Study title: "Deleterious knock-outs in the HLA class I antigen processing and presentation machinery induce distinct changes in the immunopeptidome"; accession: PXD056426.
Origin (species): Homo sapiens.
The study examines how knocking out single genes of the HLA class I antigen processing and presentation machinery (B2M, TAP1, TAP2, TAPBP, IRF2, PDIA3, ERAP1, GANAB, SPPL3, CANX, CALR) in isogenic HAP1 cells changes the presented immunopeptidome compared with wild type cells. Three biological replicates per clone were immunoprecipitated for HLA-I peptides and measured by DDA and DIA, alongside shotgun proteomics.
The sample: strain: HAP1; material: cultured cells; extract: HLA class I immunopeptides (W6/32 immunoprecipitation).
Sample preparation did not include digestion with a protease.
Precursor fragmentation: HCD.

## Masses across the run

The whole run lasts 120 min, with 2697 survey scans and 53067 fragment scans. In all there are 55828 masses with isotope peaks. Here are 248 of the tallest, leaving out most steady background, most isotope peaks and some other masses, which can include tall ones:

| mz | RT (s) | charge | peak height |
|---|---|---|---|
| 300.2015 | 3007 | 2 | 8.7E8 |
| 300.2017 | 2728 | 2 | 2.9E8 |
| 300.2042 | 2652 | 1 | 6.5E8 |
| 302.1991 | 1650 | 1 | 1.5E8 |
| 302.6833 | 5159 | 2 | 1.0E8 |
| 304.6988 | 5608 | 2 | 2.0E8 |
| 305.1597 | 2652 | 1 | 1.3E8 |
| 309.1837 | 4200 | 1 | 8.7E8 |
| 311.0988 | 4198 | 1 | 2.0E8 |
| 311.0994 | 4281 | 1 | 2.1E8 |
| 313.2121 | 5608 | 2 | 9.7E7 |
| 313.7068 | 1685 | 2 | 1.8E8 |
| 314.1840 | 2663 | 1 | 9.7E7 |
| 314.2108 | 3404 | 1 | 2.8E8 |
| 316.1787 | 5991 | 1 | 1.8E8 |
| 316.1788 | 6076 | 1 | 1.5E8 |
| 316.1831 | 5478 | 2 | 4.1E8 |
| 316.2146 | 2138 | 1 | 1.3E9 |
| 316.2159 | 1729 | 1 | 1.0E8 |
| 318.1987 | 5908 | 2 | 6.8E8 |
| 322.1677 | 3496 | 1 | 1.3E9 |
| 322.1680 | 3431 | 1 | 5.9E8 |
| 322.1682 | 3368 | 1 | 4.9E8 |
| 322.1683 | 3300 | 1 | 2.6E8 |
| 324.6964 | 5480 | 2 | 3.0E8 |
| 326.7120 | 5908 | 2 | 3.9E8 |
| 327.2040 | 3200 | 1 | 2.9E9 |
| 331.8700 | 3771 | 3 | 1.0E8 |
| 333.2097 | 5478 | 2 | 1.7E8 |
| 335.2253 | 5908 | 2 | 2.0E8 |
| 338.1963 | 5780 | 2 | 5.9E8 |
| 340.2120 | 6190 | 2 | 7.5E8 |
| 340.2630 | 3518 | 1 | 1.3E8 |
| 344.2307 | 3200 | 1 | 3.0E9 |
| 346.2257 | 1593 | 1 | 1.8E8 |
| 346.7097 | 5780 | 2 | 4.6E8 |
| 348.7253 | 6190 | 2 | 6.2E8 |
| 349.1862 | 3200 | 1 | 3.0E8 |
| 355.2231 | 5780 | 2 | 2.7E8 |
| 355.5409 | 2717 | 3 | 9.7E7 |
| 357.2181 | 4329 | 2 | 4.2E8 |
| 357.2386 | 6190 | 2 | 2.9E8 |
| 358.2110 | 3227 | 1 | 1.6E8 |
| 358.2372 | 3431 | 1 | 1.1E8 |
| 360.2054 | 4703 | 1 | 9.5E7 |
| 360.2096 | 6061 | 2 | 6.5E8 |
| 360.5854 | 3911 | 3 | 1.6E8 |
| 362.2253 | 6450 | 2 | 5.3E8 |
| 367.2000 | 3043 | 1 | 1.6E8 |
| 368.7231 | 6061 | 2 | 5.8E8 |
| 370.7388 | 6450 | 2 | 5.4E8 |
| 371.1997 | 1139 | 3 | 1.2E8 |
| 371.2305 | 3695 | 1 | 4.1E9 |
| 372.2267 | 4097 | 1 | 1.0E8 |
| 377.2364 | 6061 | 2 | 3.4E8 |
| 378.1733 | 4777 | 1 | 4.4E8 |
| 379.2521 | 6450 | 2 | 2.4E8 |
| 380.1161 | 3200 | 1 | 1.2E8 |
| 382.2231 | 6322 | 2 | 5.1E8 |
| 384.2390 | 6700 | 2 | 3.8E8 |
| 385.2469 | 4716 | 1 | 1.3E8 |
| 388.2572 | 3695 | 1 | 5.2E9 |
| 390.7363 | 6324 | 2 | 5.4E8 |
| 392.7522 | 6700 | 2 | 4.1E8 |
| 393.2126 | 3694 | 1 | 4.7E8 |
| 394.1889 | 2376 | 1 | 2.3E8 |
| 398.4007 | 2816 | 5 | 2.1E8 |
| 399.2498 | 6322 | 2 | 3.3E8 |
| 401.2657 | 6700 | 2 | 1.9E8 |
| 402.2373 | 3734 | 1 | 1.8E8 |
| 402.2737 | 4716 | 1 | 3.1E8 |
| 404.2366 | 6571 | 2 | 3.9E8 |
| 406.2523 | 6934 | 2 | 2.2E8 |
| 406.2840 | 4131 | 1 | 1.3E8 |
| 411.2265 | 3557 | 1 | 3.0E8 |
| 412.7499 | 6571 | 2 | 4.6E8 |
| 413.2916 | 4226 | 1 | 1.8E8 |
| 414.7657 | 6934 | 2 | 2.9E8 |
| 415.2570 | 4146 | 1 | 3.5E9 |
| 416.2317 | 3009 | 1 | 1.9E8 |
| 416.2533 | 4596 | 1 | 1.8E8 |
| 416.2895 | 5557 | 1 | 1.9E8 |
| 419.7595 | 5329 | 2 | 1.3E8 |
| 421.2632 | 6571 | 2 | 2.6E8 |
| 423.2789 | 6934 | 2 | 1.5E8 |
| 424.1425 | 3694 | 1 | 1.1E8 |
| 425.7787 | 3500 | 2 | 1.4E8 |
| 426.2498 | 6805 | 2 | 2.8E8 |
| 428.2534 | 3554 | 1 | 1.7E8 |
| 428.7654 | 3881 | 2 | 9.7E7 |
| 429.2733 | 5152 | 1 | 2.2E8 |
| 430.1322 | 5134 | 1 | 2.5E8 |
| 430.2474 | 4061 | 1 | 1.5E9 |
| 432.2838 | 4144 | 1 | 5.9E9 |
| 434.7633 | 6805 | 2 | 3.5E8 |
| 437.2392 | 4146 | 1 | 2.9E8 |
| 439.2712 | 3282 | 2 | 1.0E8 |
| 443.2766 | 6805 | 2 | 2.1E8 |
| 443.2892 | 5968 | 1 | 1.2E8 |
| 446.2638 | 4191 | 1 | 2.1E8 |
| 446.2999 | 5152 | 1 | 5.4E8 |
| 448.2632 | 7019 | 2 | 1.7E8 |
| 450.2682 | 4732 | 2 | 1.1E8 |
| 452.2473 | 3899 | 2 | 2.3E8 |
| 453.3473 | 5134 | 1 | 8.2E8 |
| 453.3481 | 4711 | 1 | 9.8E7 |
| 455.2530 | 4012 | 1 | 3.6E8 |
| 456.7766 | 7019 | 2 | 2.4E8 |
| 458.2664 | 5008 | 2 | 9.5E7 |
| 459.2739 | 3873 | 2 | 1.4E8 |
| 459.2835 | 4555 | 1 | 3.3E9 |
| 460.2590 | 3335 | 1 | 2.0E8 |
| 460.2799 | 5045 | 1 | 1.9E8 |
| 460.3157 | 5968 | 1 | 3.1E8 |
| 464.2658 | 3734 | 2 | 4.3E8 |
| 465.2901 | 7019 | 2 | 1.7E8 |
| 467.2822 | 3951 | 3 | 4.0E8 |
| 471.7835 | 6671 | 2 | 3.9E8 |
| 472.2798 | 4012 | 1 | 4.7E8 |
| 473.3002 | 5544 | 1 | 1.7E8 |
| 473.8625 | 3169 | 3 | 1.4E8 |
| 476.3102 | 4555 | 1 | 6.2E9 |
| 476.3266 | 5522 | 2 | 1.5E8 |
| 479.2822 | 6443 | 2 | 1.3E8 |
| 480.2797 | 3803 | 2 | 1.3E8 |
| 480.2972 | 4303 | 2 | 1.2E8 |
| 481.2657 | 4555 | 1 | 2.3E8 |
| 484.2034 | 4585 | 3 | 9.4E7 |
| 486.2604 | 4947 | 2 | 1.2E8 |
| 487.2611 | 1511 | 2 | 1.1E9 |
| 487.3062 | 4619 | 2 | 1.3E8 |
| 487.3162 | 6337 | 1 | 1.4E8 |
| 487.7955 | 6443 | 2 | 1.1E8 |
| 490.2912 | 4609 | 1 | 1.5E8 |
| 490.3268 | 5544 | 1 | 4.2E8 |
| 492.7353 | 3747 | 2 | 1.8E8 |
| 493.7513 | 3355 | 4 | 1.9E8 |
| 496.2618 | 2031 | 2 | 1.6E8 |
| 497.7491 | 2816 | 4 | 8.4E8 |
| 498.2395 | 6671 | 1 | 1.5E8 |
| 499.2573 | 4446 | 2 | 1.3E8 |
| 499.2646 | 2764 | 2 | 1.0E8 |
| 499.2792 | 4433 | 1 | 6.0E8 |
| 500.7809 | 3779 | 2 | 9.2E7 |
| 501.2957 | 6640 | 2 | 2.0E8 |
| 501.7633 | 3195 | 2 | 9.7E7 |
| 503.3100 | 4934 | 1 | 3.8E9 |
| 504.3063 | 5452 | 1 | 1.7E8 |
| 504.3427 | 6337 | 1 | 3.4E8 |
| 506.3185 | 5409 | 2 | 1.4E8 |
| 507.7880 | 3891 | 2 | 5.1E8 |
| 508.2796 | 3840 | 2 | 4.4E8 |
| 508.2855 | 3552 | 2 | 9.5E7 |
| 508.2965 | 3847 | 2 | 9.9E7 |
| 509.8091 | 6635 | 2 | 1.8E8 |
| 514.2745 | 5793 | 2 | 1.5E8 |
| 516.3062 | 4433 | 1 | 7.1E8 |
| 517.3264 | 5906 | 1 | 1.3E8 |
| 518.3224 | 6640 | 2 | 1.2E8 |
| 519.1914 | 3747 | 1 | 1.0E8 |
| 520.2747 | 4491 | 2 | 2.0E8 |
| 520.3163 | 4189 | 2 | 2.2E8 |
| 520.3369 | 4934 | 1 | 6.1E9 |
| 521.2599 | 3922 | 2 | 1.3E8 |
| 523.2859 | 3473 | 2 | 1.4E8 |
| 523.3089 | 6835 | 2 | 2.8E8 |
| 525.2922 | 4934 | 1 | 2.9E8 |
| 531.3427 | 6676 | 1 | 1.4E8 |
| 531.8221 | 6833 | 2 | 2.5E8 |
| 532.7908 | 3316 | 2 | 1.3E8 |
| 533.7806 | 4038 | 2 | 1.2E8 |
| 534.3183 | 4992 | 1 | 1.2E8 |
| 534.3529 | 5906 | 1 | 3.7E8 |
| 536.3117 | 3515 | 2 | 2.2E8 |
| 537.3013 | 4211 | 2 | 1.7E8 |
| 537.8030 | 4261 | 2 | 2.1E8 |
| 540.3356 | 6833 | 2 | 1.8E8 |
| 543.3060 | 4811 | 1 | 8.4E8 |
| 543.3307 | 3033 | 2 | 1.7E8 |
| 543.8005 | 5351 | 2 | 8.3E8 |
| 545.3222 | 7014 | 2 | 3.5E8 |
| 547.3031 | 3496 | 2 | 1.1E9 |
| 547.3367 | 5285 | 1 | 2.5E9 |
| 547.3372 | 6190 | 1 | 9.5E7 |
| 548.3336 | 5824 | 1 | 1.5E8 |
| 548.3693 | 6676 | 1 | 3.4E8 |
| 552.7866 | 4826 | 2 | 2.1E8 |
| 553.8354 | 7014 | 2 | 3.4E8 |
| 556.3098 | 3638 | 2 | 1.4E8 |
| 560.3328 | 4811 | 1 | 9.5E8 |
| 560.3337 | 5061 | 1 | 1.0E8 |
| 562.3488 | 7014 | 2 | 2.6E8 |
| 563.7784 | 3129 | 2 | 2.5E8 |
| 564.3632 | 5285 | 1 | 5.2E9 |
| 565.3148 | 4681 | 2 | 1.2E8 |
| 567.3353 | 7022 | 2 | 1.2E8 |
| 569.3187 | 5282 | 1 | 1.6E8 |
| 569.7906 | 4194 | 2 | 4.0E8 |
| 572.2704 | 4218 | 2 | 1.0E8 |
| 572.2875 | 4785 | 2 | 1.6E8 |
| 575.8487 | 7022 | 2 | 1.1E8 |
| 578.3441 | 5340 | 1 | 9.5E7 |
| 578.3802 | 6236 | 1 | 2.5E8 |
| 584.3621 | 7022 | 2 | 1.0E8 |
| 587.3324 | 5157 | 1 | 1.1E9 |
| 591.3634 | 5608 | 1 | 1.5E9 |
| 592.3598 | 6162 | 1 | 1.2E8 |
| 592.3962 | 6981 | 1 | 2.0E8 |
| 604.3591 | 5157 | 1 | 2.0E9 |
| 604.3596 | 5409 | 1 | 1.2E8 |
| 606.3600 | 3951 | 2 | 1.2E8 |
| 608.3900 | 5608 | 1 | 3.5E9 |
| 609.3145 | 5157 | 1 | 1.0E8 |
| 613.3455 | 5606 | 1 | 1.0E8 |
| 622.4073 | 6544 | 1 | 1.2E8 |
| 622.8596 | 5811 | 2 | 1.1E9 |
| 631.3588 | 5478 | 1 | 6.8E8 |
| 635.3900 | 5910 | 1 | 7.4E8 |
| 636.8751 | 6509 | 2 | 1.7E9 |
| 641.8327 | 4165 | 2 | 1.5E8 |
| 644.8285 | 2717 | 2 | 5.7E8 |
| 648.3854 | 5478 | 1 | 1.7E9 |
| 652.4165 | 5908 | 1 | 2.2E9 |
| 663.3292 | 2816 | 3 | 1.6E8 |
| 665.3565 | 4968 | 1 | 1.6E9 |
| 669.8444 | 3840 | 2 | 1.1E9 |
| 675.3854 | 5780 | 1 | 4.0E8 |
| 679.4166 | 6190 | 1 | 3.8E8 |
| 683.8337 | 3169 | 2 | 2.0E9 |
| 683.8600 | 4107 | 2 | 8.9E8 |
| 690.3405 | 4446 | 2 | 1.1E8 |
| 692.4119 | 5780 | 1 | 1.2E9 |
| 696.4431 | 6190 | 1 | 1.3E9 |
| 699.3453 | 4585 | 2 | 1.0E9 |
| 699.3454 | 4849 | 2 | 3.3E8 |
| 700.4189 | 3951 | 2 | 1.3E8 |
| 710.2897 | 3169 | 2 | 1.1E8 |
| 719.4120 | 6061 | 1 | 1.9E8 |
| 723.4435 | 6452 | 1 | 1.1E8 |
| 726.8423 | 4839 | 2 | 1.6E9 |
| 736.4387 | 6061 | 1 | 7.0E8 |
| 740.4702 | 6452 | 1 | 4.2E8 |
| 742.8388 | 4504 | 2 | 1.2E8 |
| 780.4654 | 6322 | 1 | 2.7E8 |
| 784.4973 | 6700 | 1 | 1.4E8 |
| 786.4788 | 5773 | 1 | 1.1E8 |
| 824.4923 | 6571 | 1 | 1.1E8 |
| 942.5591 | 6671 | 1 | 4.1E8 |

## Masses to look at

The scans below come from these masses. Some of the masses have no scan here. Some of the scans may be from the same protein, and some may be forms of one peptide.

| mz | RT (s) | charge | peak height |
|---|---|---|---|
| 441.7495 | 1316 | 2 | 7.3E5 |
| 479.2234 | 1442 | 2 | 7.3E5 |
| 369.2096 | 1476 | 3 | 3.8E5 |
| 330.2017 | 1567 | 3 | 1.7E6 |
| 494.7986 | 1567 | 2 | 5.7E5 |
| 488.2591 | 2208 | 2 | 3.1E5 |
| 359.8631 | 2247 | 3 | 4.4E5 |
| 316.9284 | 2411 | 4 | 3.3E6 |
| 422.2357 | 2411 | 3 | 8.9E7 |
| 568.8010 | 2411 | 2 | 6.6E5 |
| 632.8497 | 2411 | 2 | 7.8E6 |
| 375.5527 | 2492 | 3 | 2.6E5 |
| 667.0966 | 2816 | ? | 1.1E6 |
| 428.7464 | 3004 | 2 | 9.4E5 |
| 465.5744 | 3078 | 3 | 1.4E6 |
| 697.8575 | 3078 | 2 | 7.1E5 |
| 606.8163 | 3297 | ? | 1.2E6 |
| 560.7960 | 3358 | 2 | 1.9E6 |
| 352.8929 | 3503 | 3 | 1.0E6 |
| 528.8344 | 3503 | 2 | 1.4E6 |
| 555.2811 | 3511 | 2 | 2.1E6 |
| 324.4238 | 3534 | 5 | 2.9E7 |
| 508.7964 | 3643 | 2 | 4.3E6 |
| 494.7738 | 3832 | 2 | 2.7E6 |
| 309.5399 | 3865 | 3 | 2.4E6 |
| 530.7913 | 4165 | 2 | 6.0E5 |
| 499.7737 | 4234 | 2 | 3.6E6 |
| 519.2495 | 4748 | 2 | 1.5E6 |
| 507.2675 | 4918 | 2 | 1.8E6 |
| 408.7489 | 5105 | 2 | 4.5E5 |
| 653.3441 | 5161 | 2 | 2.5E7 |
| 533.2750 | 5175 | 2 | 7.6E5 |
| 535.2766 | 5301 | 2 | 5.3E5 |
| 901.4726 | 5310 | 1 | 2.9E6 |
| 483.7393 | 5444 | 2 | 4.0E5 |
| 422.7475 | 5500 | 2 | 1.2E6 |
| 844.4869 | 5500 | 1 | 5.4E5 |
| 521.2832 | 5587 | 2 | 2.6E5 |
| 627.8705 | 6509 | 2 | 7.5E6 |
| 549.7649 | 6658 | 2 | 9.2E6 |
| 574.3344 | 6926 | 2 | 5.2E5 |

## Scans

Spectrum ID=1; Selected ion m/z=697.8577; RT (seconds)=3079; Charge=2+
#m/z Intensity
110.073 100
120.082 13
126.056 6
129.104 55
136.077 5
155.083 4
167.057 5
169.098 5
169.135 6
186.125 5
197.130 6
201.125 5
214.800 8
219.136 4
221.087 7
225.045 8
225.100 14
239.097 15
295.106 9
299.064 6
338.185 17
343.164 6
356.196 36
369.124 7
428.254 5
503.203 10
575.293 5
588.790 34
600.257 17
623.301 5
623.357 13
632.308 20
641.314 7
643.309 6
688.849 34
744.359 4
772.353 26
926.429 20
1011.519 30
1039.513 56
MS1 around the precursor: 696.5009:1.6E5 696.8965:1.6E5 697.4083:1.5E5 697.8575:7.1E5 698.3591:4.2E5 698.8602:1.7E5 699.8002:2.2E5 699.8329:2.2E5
Call: REVEEEPGIHSL
Estimated confidence: 99%
From: Hypoxia up-regulated protein 1 (HYOU1, Q9Y4L1)
Identified fragments:
219.136,y2
356.196,y3
623.357,y6
643.309,b5
772.353,b6
926.429,b8
1039.513,b9
588.790,b10^2
632.308,b11^2
201.125,y2-H2O
338.185,y3-H2O
623.301,b11-H2O^2
744.359,a6
1011.519,a9
688.849,precursor-H2O^2
155.083,internal PG
225.100,internal HS
110.073,Imm-H

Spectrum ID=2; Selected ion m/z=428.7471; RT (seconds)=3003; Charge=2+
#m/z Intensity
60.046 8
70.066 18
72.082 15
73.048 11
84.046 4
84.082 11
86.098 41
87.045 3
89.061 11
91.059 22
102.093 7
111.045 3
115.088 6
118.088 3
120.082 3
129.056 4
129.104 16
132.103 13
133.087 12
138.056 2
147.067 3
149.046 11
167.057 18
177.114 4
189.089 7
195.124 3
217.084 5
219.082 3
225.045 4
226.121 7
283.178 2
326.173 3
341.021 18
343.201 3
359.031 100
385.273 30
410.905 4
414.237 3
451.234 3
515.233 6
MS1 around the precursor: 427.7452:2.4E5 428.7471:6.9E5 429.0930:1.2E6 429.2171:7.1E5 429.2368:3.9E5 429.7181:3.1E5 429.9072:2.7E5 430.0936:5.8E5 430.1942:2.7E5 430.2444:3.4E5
Call: no reliable match

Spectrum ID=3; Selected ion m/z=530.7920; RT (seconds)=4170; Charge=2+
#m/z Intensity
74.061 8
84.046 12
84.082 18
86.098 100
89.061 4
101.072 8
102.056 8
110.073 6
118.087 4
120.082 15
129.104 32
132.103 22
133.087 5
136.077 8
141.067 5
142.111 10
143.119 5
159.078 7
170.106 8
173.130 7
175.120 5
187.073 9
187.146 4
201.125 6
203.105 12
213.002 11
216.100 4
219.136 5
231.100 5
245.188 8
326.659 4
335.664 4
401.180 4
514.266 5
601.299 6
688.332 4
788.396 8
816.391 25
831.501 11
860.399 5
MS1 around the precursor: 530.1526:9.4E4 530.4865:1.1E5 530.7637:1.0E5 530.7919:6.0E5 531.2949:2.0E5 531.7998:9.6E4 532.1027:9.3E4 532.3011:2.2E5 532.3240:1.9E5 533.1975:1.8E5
Call: REDLSSQLL
Estimated confidence: 99%
From: Golgin subfamily A member 1 (GOLGA1, Q92805)
Identified fragments:
132.103,y1
245.188,y2
401.180,b3
514.266,b4
601.299,b5
688.332,b6
816.391,b7
335.664,b6-H2O^2
788.396,a7
173.130,internal LS-CO
201.125,internal LS
216.100,internal SQ
84.046,Imm-E-H2O
86.098,Imm-L/I
101.072,Imm-Q
102.056,Imm-E

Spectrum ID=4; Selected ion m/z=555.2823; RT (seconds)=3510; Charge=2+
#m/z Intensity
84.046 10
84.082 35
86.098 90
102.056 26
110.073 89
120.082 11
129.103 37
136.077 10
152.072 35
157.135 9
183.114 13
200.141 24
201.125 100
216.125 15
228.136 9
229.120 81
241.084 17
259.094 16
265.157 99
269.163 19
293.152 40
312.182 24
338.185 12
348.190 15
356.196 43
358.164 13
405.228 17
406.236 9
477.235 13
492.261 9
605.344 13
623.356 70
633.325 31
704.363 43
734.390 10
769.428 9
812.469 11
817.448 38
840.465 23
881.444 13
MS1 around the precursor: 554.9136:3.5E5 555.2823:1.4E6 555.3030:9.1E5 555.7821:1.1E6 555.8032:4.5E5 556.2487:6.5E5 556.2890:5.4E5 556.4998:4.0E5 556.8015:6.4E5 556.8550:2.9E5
Relative to scan 1, the neutral mass is about 285.15 Da lighter. Recurring here: scan 1's y3 and y6. Shifted by that mass: scan 1's b5 to 358.164 (b3 here).
Call: VEEEPGIHSL
Estimated confidence: 90%
From: Hypoxia up-regulated protein 1 (HYOU1, Q9Y4L1)
Identified fragments:
356.196,y3
623.356,y6
312.182,y6^2
881.444,y8
229.120,b2
358.164,b3
338.185,y3-H2O
605.344,y6-H2O
734.390,y7-H2O
201.125,a2
241.084,internal EE-H2O
259.094,internal EE
405.228,internal PGIH
492.261,internal PGIHS
84.046,Imm-E-H2O
86.098,Imm-L/I
102.056,Imm-E
110.073,Imm-H
406.236,internal PGIH M+1

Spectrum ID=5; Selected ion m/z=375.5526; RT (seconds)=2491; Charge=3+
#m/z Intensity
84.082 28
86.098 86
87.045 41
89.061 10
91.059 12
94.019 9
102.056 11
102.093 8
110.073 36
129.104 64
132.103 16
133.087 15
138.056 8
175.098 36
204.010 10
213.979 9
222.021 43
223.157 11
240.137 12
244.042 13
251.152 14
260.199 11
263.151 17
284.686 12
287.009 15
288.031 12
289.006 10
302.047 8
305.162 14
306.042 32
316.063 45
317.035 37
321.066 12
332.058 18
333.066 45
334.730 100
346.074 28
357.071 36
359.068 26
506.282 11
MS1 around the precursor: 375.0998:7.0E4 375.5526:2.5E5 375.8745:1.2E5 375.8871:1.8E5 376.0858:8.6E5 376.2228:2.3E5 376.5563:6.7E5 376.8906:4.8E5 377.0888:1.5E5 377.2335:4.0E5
Call: HLDKEIEKL
Estimated confidence: 45%
Other contenders: HLKEDLEKL 30%
Different peptides fit this precursor.
From: p53 and DNA damage-regulated protein 1 (PDRG1, Q9NUG6), if the peptide is right
Identified fragments (best match):
132.103,y1
260.199,y2
251.152,b2
223.157,a2
84.082,Imm-K-NH3
86.098,Imm-L/I
102.056,Imm-E
110.073,Imm-H

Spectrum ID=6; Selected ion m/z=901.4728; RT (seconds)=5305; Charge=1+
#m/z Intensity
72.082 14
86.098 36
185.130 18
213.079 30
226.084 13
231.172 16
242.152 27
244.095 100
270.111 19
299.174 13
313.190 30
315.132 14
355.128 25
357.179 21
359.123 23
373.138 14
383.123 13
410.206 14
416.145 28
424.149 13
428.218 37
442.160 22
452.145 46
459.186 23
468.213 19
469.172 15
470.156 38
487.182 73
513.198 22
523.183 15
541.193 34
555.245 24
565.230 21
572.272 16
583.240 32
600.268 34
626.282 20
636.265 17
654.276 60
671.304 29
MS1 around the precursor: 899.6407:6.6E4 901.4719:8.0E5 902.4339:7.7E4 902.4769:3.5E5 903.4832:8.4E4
Call: NEDGALAVL
Estimated confidence: 55%
Other contenders: DQENLAVI 45%
Different peptides fit this precursor.
From: Heterogeneous nuclear ribonucleoprotein Q (SYNCRIP, O60506), if the peptide is right
Identified fragments (best match):
231.172,y2
244.095,b2
359.123,b3
416.145,b4
487.182,b5
600.268,b6
671.304,b7
469.172,b5-H2O
470.156,b5-NH3
583.240,b6-NH3
654.276,b7-NH3
459.186,a5
572.272,a6
185.130,internal AL
242.152,internal GAL
313.190,internal GALA
357.179,internal DGAL
373.138,internal EDGA
72.082,Imm-V
86.098,Imm-L/I

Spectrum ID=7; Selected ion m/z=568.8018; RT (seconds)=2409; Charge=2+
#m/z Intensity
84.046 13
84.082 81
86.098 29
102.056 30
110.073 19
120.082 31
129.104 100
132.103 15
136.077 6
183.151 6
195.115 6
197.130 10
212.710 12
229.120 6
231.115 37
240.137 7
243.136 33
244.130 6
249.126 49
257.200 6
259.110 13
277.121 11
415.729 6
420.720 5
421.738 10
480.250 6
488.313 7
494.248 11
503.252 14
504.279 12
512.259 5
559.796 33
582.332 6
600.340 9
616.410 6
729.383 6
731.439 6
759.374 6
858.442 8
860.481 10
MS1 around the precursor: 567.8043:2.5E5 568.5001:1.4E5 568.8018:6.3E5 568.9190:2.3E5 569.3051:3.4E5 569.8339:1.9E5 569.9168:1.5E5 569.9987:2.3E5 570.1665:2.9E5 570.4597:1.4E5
Call: EFEDKKVEL
Estimated confidence: 99%
From: Sin3 histone deacetylase corepressor complex component SDS3 (SUDS3, Q9H7L9)
Identified fragments:
132.103,y1
488.313,y4
616.410,y5
731.439,y6
860.481,y7
504.279,y8^2
277.121,b2
503.252,b8^2
243.136,y2-H2O
421.738,y7-H2O^2
259.110,b2-H2O
759.374,b6-H2O
858.442,b7-H2O
494.248,b8-H2O^2
102.056,a1
249.126,a2
559.796,precursor-H2O^2
229.120,internal VE
244.130,internal DK
257.200,internal KK
84.046,Imm-E-H2O
84.082,Imm-K-NH3
86.098,Imm-L/I
120.082,Imm-F

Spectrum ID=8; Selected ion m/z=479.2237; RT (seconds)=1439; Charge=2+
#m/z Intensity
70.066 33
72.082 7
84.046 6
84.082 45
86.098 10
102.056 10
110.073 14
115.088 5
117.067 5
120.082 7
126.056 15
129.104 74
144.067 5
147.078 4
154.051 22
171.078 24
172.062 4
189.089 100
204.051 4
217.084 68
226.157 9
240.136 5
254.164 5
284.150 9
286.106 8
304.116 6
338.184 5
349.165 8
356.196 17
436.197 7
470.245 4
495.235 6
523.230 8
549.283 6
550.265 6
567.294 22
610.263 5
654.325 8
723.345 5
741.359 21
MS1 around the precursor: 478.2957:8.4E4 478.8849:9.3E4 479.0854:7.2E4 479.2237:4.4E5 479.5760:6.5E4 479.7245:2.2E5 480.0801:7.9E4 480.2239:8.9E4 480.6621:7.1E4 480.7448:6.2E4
Call: SESSPNHSL
Estimated confidence: 99%
From: Kinase D-interacting substrate of 220 kDa (KIDINS220, Q9ULH0)
Identified fragments:
356.196,y3
470.245,y4
567.294,y5
284.150,y5^2
654.325,y6
741.359,y7
217.084,b2
304.116,b3
338.184,y3-H2O
549.283,y5-H2O
550.265,y5-NH3
723.345,y7-H2O
286.106,b3-H2O
189.089,a2
349.165,internal PNH
436.197,internal SPNH
70.066,Imm-P
84.046,Imm-E-H2O
86.098,Imm-L/I
102.056,Imm-E
110.073,Imm-H

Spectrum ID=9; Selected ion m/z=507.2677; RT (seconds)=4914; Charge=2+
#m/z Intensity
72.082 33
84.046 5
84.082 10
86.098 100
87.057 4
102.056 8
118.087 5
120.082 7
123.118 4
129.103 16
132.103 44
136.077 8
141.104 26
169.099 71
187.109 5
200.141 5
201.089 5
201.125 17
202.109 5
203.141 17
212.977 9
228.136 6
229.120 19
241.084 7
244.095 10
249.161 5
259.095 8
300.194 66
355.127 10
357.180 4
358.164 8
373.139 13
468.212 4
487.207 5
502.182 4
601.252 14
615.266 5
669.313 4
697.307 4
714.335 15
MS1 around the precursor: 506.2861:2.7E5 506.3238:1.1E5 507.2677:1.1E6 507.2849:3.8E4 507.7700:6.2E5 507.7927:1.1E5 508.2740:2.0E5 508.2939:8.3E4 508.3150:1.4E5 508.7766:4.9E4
Call: VEEENIPAL
Estimated confidence: 98%
From: Kinase D-interacting substrate of 220 kDa (KIDINS220, Q9ULH0)
Identified fragments:
132.103,y1
203.141,y2
300.194,y3
229.120,b2
358.164,b3
487.207,b4
601.252,b5
714.335,b6
697.307,b6-NH3
201.125,a2
141.104,internal PA-CO
169.099,internal PA
200.141,internal NI-CO
228.136,internal NI
241.084,internal EE-H2O
244.095,internal EN
259.095,internal EE
355.127,internal EEN-H2O
357.180,internal ENI
373.139,internal EEN
502.182,internal EEEN
72.082,Imm-V
84.046,Imm-E-H2O
86.098,Imm-L/I
87.057,Imm-N
102.056,Imm-E

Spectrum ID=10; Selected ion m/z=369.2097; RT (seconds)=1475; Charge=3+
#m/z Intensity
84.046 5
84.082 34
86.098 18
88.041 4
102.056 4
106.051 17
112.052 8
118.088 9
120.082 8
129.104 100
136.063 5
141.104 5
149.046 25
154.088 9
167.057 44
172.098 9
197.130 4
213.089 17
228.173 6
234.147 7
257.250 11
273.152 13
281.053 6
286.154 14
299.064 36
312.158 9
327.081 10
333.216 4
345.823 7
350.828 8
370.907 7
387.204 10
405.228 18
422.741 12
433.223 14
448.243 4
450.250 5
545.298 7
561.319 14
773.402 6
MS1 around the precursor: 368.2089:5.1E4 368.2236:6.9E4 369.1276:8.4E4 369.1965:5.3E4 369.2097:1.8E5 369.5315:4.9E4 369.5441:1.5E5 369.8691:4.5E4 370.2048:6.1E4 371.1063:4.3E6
Call: REFKPDVKS
Estimated confidence: 99%
From: E3 ubiquitin-protein ligase TTC3 (TTC3, P53804)
Identified fragments:
106.051,y1
234.147,y2
333.216,y3
448.243,y4
545.298,y5
273.152,y5^2
286.154,b2
433.223,b3
561.319,b4
773.402,b6
387.204,b6^2
88.041,y1-H2O
405.228,a3
312.158,internal PDV
84.046,Imm-E-H2O
84.082,Imm-K-NH3
102.056,Imm-E
120.082,Imm-F

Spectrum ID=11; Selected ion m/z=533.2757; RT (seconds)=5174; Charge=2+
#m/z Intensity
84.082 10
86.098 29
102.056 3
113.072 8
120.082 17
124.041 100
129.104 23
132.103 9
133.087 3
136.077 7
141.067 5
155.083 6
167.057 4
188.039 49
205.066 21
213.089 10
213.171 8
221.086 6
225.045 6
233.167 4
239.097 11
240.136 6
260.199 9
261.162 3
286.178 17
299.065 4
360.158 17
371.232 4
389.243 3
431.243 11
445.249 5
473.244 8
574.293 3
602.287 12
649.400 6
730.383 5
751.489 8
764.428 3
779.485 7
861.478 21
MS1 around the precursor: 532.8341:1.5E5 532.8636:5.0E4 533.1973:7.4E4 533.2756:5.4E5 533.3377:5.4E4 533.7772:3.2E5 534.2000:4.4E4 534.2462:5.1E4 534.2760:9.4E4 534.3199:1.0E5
Call: GM[Oxidation]PDFLEKL
Estimated confidence: 99%
From: StAR-related lipid transfer protein 7, mitochondrial (STARD7, Q9NQZ5)
Identified fragments:
132.103,y1
260.199,y2
389.243,y3
649.400,y5
764.428,y6
861.478,y7
431.243,y7^2
205.066,b2
371.232,y3-H2O
141.067,b2-CH4SO
360.158,internal PDF
473.244,internal PDFL
602.287,internal PDFLE
730.383,internal PDFLEK
84.082,Imm-K-NH3
86.098,Imm-L/I
102.056,Imm-E
120.082,Imm-F

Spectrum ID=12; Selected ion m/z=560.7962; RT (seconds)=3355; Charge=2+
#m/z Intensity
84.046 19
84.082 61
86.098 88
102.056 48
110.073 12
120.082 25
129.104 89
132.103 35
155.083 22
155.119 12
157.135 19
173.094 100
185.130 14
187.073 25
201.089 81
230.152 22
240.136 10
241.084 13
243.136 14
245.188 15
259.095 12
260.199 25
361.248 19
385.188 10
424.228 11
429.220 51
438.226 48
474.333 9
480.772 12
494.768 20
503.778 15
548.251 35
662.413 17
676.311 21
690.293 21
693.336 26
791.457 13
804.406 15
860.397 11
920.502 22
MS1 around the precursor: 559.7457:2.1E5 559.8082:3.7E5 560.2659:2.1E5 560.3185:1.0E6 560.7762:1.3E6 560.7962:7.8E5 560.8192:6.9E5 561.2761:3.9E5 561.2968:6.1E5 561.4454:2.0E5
Call: AEEESTLTKL
Estimated confidence: 99%
From: Hypoxia up-regulated protein 1 (HYOU1, Q9Y4L1)
Identified fragments:
132.103,y1
260.199,y2
361.248,y3
474.333,y4
662.413,y6
791.457,y7
920.502,y8
201.089,b2
173.094,a2
84.046,Imm-E-H2O
84.082,Imm-K-NH3
86.098,Imm-L/I
102.056,Imm-E

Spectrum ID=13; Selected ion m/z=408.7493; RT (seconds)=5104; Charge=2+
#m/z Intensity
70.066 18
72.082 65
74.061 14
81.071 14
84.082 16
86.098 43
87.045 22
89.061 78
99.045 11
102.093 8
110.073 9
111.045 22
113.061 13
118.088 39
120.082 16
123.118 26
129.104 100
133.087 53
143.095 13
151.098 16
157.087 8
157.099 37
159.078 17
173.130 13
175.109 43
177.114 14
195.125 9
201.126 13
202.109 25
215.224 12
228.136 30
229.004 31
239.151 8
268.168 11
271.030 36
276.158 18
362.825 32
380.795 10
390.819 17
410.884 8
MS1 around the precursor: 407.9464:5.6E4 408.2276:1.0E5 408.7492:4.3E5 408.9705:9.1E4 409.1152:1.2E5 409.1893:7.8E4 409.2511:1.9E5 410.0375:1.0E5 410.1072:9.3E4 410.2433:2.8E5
Call: GVALTVTGV
Estimated confidence: 80%
From: Flotillin-2 (FLOT2, Q14254), if the peptide is right
Identified fragments:
118.088,y1
175.109,y2
276.158,y3
157.099,b2
228.136,b3
129.104,a2
72.082,Imm-V
74.061,Imm-T
86.098,Imm-L/I

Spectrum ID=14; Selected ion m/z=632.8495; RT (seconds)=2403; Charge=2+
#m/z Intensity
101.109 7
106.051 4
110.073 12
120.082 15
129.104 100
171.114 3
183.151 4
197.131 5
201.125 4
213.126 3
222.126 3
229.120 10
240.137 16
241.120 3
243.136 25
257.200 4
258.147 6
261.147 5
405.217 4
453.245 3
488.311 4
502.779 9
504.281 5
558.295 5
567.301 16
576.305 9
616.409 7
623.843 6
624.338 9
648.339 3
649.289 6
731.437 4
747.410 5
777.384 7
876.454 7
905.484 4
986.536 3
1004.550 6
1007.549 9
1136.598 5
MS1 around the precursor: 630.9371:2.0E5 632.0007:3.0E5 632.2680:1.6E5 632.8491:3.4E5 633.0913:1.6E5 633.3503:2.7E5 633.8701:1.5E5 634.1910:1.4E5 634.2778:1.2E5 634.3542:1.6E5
Relative to scan 7, this peptide measures about 128.10 Da heavier. The peaks in common include that scan's y4, y5, y6 and y8^2. Shifted by that mass, divided by the ion's charge: that scan's b2 to 405.217 (b3 here), b8^2 to 567.301 (b9^2 here).
Call: KEFEDKKVEL
Estimated confidence: 99%
From: Sin3 histone deacetylase corepressor complex component SDS3 (SUDS3, Q9H7L9)
Identified fragments:
261.147,y2
488.311,y4
616.409,y5
731.437,y6
1007.549,y8
504.281,y8^2
1136.598,y9
258.147,b2
405.217,b3
649.289,b5
777.384,b6
905.484,b7
453.245,b7^2
1004.550,b8
502.779,b8^2
567.301,b9^2
243.136,y2-H2O
240.137,b2-H2O
241.120,b2-NH3
986.536,b8-H2O
558.295,b9-H2O^2
101.109,a1
623.843,precursor-H2O^2
624.338,precursor-NH3^2
201.125,internal VE-CO
229.120,internal VE
257.200,internal KK
120.082,Imm-F

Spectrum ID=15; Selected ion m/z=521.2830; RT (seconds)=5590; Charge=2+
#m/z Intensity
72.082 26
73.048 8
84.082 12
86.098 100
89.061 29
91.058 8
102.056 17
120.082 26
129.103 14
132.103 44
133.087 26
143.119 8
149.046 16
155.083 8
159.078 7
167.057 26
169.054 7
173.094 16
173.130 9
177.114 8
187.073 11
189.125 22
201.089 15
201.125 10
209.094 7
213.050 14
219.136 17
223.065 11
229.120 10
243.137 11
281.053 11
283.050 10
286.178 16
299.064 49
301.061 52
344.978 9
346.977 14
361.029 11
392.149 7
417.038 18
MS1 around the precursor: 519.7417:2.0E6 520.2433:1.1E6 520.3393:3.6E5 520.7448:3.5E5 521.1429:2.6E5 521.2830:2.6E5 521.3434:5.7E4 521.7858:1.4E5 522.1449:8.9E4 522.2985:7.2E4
Call: GEVELVEPGL
Estimated confidence: 75%
Other contenders: SLEAPPEVSL 5%
Different peptides fit this precursor.
From: E3 ubiquitin-protein ligase ARIH1 (ARIH1, Q9Y4X5), if the peptide is right
Identified fragments (best match):
132.103,y1
189.125,y2
286.178,y3
187.073,b2
159.078,a2
72.082,Imm-V
86.098,Imm-L/I
102.056,Imm-E

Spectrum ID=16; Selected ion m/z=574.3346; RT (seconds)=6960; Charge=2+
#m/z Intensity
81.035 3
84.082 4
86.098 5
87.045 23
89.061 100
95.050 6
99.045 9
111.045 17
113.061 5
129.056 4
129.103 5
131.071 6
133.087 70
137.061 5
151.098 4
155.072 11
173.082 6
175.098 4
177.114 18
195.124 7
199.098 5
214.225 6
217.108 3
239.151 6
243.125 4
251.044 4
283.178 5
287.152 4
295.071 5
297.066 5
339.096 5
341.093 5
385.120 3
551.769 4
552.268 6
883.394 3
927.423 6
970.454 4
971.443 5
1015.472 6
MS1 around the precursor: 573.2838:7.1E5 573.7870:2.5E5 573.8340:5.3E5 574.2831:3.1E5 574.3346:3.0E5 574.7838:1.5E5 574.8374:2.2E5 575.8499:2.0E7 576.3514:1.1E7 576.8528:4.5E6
Call: no peptide assigned

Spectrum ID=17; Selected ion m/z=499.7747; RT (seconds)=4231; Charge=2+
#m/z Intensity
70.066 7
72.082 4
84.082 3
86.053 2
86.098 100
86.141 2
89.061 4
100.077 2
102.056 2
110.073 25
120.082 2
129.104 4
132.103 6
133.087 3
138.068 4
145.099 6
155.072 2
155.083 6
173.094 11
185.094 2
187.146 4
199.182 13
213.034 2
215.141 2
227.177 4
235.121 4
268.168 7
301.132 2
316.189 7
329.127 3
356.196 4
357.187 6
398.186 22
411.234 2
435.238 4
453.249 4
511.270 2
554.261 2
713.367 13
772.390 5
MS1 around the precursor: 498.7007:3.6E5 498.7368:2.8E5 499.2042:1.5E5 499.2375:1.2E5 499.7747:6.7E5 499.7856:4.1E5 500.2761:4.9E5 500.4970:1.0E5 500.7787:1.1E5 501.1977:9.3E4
Call: ATIPYHPSL
Estimated confidence: 99%
From: Poly(rC)-binding protein 4 (PCBP4, P57723)
Identified fragments:
132.103,y1
316.189,y3
453.249,y4
713.367,y6
357.187,y6^2
173.094,b2
435.238,y4-H2O
155.083,b2-H2O
268.168,b3-H2O
145.099,a2
185.094,internal PS
187.146,internal TI-CO
215.141,internal TI
235.121,internal HP
301.132,internal YH
398.186,internal PYH
511.270,internal IPYH
70.066,Imm-P
86.098,Imm-L/I
110.073,Imm-H

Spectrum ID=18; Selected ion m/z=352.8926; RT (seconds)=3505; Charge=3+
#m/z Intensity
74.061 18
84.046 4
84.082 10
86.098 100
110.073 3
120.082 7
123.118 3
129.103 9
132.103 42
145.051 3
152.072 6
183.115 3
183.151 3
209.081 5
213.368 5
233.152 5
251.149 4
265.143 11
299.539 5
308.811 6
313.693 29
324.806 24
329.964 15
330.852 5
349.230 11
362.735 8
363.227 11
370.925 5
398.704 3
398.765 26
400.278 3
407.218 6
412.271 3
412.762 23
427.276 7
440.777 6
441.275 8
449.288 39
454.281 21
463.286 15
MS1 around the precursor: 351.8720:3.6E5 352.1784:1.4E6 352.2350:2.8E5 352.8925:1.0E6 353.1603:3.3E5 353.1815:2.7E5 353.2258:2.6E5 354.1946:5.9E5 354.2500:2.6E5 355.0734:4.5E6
Call: RELARVVTL
Estimated confidence: 98%
From: Meiosis-specific coiled-coil domain-containing protein MEIOC (MEIOC, A2RUB1)
Identified fragments:
132.103,y1
233.152,y2
313.693,b5^2
363.227,b6^2
412.762,b7^2
463.286,b8^2
454.281,b8-H2O^2
74.061,Imm-T
84.046,Imm-E-H2O
86.098,Imm-L/I

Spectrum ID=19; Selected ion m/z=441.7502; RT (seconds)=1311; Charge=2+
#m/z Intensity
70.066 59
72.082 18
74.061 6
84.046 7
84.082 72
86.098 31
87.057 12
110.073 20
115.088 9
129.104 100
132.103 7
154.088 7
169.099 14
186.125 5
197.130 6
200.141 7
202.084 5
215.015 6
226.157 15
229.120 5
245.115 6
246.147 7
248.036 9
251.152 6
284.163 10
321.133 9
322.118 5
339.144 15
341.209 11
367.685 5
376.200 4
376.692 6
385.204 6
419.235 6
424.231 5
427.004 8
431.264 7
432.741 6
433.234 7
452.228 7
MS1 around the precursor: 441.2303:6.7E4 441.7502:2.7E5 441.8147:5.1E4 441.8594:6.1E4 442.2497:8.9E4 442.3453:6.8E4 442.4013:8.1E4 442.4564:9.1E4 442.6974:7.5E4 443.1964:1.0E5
Call: SNHLGKNL
Estimated confidence: 80%
Other contenders: SNHLWLL 20%
Different peptides fit this precursor.
From: Eukaryotic translation initiation factor 3 subunit H (EIF3H, O15372), if the peptide is right
Identified fragments (best match):
132.103,y1
246.147,y2
431.264,y4
341.209,y6^2
202.084,b2
339.144,b3
452.228,b4
376.200,b7^2
229.120,y2-NH3
321.133,b3-H2O
322.118,b3-NH3
367.685,b7-NH3^2
424.231,a4
432.741,precursor-H2O^2
433.234,precursor-NH3^2
84.082,Imm-K-NH3
86.098,Imm-L/I
87.057,Imm-N
110.073,Imm-H

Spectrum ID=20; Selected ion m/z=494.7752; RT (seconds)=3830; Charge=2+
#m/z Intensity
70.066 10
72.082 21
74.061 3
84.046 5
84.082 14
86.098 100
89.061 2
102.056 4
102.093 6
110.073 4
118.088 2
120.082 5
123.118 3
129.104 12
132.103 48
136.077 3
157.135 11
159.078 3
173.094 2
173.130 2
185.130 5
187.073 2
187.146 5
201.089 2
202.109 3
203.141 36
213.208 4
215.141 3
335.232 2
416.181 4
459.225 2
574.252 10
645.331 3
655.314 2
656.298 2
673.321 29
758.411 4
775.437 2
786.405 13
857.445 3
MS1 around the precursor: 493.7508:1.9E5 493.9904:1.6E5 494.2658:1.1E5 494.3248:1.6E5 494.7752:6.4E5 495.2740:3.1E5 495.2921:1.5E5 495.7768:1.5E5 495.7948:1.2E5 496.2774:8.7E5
Call: KENSDVIAL
Estimated confidence: 99%
From: CAP-Gly domain-containing linker protein 1 (CLIP1, P30622)
Identified fragments:
132.103,y1
203.141,y2
459.225,b4
574.252,b5
673.321,b6
786.405,b7
857.445,b8
185.130,y2-H2O
655.314,b6-H2O
656.298,b6-NH3
645.331,a6
758.411,a7
416.181,internal NSDV
72.082,Imm-V
84.046,Imm-E-H2O
84.082,Imm-K-NH3
86.098,Imm-L/I
102.056,Imm-E

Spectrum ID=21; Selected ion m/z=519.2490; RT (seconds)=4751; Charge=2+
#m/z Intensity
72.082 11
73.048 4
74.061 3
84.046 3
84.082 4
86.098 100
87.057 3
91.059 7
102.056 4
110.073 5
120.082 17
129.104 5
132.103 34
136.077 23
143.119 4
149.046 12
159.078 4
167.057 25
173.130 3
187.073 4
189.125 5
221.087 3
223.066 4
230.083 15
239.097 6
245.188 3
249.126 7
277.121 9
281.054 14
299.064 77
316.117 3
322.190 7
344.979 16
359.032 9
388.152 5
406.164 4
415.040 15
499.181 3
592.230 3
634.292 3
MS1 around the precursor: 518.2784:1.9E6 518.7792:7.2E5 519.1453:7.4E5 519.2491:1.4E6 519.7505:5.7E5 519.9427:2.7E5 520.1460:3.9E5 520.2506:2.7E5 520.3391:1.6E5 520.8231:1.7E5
Call: EEFASDNLL
Estimated confidence: 60%
From: Alpha-protein kinase 2 (ALPK2, Q86TB3), if the peptide is right
Identified fragments:
132.103,y1
245.188,y2
406.164,b3
388.152,b3-H2O
102.056,a1
84.046,Imm-E-H2O
86.098,Imm-L/I
87.057,Imm-N
120.082,Imm-F

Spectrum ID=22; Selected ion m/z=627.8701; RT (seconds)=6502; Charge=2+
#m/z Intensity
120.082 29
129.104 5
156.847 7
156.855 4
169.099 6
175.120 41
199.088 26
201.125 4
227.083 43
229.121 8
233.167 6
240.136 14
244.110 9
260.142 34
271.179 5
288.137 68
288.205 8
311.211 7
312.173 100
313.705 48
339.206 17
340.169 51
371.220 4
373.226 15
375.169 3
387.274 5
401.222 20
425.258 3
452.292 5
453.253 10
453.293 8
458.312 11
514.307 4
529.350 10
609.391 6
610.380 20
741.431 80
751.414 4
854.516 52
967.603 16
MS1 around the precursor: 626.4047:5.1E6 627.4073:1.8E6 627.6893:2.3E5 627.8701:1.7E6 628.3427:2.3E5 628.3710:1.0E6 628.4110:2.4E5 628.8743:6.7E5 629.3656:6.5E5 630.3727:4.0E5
Call: not identified

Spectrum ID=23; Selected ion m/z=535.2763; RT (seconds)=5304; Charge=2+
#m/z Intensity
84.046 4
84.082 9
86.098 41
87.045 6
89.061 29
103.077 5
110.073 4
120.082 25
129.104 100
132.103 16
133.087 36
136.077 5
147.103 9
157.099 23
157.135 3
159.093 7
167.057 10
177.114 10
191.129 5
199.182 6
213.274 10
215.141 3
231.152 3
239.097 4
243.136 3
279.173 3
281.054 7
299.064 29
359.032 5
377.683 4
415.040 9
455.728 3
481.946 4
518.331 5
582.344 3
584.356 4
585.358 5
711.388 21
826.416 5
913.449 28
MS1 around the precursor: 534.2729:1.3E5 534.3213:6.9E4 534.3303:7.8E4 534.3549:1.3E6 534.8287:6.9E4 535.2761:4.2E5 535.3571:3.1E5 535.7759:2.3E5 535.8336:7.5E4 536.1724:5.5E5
Call: GVSDERFFL
Estimated confidence: 99%
From: Telomere-associated protein RIF1 (RIF1, Q5UIP0)
Identified fragments:
132.103,y1
279.173,y2
582.344,y4
711.388,y5
826.416,y6
913.449,y7
157.099,b2
129.104,a2
84.046,Imm-E-H2O
86.098,Imm-L/I
120.082,Imm-F

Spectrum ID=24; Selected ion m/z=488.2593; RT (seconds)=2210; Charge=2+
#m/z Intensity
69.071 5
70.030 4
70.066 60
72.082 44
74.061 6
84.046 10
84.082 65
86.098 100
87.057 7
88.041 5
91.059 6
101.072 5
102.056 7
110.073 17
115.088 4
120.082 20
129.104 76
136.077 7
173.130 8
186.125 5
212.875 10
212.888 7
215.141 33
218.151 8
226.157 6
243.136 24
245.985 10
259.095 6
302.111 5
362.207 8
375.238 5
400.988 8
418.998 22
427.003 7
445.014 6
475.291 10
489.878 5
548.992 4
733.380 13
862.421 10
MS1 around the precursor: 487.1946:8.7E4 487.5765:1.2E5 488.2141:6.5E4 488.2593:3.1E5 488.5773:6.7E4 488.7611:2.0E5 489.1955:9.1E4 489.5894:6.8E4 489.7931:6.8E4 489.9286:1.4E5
Call: IEEELGSKA
Estimated confidence: 99%
From: Alpha-enolase (ENO1, P06733)
Identified fragments:
218.151,y2
362.207,y4
475.291,y5
733.380,y7
862.421,y8
243.136,b2
215.141,a2
84.046,Imm-E-H2O
84.082,Imm-K-NH3
86.098,Imm-L/I
102.056,Imm-E

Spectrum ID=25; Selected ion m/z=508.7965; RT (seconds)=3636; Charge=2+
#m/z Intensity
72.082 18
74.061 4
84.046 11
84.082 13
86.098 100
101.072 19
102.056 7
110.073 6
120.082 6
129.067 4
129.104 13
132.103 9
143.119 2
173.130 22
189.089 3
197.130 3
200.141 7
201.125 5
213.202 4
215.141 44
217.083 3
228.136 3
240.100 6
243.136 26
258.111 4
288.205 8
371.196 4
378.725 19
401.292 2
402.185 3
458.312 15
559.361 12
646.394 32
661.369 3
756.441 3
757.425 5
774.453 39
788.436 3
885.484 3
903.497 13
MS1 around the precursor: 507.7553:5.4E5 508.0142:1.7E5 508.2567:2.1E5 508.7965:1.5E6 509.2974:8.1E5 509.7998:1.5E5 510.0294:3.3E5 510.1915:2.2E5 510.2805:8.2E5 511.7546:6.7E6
Call: IEQSTGIRL
Estimated confidence: 90%
From: Methionine synthase (MTR, Q99707)
Identified fragments:
132.103,y1
288.205,y2
401.292,y3
458.312,y4
559.361,y5
646.394,y6
774.453,y7
903.497,y8
243.136,b2
371.196,b3
885.484,b8
756.441,y7-H2O
757.425,y7-NH3
378.725,y7-H2O^2
215.141,a2
189.089,internal ST
240.100,internal EQ-H2O
258.111,internal EQ
74.061,Imm-T
84.046,Imm-E-H2O
86.098,Imm-L/I
101.072,Imm-Q
102.056,Imm-E

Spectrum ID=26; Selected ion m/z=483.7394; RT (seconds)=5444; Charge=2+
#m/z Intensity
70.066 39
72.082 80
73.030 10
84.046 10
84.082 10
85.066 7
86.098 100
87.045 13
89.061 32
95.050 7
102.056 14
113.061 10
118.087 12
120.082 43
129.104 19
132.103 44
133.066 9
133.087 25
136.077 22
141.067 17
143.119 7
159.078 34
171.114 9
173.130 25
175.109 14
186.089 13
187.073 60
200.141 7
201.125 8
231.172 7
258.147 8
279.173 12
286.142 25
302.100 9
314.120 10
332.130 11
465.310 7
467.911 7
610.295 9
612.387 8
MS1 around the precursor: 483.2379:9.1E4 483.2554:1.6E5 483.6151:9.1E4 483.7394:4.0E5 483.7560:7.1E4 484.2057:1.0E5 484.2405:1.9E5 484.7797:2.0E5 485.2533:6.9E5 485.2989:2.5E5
Call: GEVAPSM[Oxidation]FL
Estimated confidence: 99%
From: NPC intracellular cholesterol transporter 1 (NPC1, O15118)
Identified fragments:
132.103,y1
279.173,y2
610.295,y5
187.073,b2
286.142,b3
159.078,a2
258.147,a3
143.119,internal VA-CO
171.114,internal VA
314.120,internal PSM[Oxidation]-H2O
332.130,internal PSM[Oxidation]
70.066,Imm-P
72.082,Imm-V
84.046,Imm-E-H2O
86.098,Imm-L/I
102.056,Imm-E
120.082,Imm-F

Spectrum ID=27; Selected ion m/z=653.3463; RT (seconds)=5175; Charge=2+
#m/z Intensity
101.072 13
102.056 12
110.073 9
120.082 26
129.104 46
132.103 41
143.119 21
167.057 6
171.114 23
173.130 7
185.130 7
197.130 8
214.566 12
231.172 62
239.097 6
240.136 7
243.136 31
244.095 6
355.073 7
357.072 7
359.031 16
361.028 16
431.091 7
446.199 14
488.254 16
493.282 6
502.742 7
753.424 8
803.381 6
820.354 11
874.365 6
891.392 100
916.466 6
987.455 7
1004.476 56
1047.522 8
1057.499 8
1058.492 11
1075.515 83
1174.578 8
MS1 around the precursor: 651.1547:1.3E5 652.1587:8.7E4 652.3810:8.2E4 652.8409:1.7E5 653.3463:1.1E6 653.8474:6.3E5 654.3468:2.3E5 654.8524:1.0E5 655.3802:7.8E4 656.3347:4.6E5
Call: KEFNEDGALAVL
Estimated confidence: 90%
From: Heterogeneous nuclear ribonucleoprotein Q (SYNCRIP, O60506)
Identified fragments:
132.103,y1
231.172,y2
820.354,b7
891.392,b8
446.199,b8^2
1004.476,b9
502.742,b9^2
1075.515,b10
1174.578,b11
240.136,b2-H2O
874.365,b8-NH3
987.455,b9-NH3
1057.499,b10-H2O
1058.492,b10-NH3
1047.522,a10
143.119,internal AV-CO
171.114,internal AV
185.130,internal AL
244.095,internal NE
102.056,Imm-E
120.082,Imm-F

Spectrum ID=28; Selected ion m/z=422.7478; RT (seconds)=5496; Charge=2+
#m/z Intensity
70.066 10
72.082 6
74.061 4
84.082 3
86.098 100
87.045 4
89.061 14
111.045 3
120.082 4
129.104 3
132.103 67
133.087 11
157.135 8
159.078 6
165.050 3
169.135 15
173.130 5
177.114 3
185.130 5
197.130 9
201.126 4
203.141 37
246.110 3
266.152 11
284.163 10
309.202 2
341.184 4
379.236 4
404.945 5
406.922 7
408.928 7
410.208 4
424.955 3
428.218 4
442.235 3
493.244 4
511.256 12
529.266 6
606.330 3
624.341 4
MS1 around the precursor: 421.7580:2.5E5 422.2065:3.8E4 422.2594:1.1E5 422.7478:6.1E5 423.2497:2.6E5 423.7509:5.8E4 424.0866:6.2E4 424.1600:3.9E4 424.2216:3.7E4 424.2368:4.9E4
Call: TGSPVSIAL
Estimated confidence: 90%
From: Poly(rC)-binding protein 4 (PCBP4, P57723)
Identified fragments:
132.103,y1
203.141,y2
159.078,b2
246.110,b3
442.235,b5
529.266,b6
185.130,y2-H2O
511.256,b6-H2O
624.341,b7-H2O
74.061,a1
169.135,internal PV-CO
173.130,internal SI-CO
197.130,internal PV
201.126,internal SI
266.152,internal SPV-H2O
284.163,internal SPV
341.184,internal GSPV
70.066,Imm-P
72.082,Imm-V
86.098,Imm-L/I

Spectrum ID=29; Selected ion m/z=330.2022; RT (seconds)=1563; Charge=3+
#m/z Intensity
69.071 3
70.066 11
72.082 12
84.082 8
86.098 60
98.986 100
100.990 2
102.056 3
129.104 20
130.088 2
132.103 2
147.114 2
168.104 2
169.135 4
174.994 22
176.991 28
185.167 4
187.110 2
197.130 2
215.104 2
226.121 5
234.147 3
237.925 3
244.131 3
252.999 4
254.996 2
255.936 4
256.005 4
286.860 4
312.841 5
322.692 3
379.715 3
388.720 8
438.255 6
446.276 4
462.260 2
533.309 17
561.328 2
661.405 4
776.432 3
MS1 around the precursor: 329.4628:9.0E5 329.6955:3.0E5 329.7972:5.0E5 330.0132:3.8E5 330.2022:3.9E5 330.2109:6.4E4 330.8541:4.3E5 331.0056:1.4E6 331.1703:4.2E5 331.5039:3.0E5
Call: IVDKSGRTL
Estimated confidence: 99%
From: Methionine synthase (MTR, Q99707)
Identified fragments:
132.103,y1
446.276,y4
533.309,y5
661.405,y6
776.432,y7
388.720,y7^2
438.255,y8^2
322.692,y6-NH3^2
379.715,y7-H2O^2
185.167,a2
72.082,Imm-V
84.082,Imm-K-NH3
86.098,Imm-L/I

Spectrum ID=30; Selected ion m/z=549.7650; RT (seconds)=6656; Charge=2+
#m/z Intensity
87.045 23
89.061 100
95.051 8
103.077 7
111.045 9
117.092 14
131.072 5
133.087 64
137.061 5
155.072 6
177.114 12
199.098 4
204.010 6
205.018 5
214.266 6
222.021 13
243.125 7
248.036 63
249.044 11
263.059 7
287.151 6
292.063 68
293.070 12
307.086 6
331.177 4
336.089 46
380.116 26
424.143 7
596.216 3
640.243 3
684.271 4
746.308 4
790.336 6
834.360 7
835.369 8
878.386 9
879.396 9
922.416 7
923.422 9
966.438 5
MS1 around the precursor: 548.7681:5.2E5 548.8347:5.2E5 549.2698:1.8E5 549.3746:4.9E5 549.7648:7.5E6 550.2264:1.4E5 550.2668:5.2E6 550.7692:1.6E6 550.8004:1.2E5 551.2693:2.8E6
Call: unassigned

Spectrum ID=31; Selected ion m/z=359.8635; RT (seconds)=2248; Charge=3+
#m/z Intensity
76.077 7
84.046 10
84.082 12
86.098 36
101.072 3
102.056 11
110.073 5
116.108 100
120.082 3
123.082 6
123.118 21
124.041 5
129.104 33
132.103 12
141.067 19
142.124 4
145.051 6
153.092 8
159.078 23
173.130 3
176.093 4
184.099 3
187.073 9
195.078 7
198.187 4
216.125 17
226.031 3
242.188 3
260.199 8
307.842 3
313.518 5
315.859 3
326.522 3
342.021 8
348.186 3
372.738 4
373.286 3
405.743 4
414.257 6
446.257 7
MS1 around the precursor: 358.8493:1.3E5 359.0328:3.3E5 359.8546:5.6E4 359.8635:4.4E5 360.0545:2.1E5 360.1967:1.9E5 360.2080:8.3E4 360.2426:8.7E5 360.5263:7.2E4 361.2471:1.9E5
Call: GEM[Oxidation]NEKIKL
Estimated confidence: 99%
From: TBC1 domain family member 8 (TBC1D8, O95759)
Identified fragments:
132.103,y1
260.199,y2
373.286,y3
372.738,y6^2
446.257,y7^2
187.073,b2
242.188,y2-H2O
414.257,y7-CH4SO^2
159.078,a2
84.046,Imm-E-H2O
84.082,Imm-K-NH3
86.098,Imm-L/I
102.056,Imm-E

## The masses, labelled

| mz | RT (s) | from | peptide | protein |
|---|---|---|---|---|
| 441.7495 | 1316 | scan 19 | SNHLGKNL (uncertain) | EIF3H, if the peptide is right |
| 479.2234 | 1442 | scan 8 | SESSPNHSL | KIDINS220 |
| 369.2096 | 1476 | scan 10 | REFKPDVKS | TTC3 |
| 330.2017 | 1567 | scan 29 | IVDKSGRTL | MTR |
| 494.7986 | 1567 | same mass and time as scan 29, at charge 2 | IVDKSGRTL | MTR |
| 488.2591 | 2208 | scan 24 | IEEELGSKA | ENO1 |
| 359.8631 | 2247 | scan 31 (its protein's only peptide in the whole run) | GEM[Oxidation]NEKIKL | TBC1D8 (rests on one peptide) |
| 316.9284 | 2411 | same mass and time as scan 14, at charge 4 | KEFEDKKVEL | SUDS3 |
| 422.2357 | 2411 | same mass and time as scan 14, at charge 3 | KEFEDKKVEL | SUDS3 |
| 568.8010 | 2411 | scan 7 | EFEDKKVEL | SUDS3 |
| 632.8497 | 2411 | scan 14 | KEFEDKKVEL | SUDS3 |
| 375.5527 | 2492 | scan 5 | HLDKEIEKL (only a guess) | PDRG1, if the peptide is right |
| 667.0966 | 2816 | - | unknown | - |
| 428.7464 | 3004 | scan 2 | unknown | - |
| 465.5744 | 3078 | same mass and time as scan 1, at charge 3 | REVEEEPGIHSL | HYOU1 |
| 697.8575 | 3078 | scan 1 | REVEEEPGIHSL | HYOU1 |
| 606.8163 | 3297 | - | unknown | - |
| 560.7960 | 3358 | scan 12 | AEEESTLTKL | HYOU1 |
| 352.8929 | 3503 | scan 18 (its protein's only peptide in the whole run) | RELARVVTL | MEIOC (rests on one peptide) |
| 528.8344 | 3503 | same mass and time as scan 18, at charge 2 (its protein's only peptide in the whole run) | RELARVVTL | MEIOC (rests on one peptide) |
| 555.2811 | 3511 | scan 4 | VEEEPGIHSL | HYOU1 |
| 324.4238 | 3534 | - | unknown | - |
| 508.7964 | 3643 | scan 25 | IEQSTGIRL | MTR |
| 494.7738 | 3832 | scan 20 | KENSDVIAL | CLIP1 |
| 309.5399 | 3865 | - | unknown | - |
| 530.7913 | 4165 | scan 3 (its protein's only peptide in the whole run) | REDLSSQLL | GOLGA1 (rests on one peptide) |
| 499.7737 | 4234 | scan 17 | ATIPYHPSL | PCBP4 |
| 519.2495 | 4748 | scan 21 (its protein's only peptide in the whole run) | EEFASDNLL (uncertain) | ALPK2, if the peptide is right (rests on one peptide) |
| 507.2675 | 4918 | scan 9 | VEEENIPAL | KIDINS220 |
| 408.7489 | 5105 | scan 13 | GVALTVTGV (uncertain) | FLOT2, if the peptide is right |
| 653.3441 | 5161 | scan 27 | KEFNEDGALAVL | SYNCRIP |
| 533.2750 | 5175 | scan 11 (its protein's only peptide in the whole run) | GM[Oxidation]PDFLEKL | STARD7 (rests on one peptide) |
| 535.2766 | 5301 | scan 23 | GVSDERFFL | RIF1 |
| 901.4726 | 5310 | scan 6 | NEDGALAVL (uncertain) | SYNCRIP, if the peptide is right |
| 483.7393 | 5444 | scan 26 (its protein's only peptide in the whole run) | GEVAPSM[Oxidation]FL | NPC1 (rests on one peptide) |
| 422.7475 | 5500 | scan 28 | TGSPVSIAL | PCBP4 |
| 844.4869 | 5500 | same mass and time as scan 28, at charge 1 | TGSPVSIAL | PCBP4 |
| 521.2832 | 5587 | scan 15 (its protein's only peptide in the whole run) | GEVELVEPGL (uncertain) | ARIH1, if the peptide is right (rests on one peptide) |
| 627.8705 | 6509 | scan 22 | unknown | - |
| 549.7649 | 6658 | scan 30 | unknown | - |
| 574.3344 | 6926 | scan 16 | unknown | - |

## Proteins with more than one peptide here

- Scans 1, 4 and 12: 3 peptides of Hypoxia up-regulated protein 1 (HYOU1, Q9Y4L1). These scans cover residues 451-462 and 568-577 of its 999 residues.
- Scans 7 and 14: 2 peptides of Sin3 histone deacetylase corepressor complex component SDS3 (SUDS3, Q9H7L9). These scans cover residues 137-146 of its 328 residues.
- Scans 8 and 9: 2 peptides of Kinase D-interacting substrate of 220 kDa (KIDINS220, Q9ULH0). These scans cover residues 13-21 and 1591-1599 of its 1771 residues.
- Scans 17 and 28: 2 peptides of Poly(rC)-binding protein 4 (PCBP4, P57723). These scans cover residues 178-186 and 292-300 of its 403 residues.
- Scans 25 and 29: 2 peptides of Methionine synthase (MTR, Q99707). These scans cover residues 228-236 and 1195-1203 of its 1265 residues.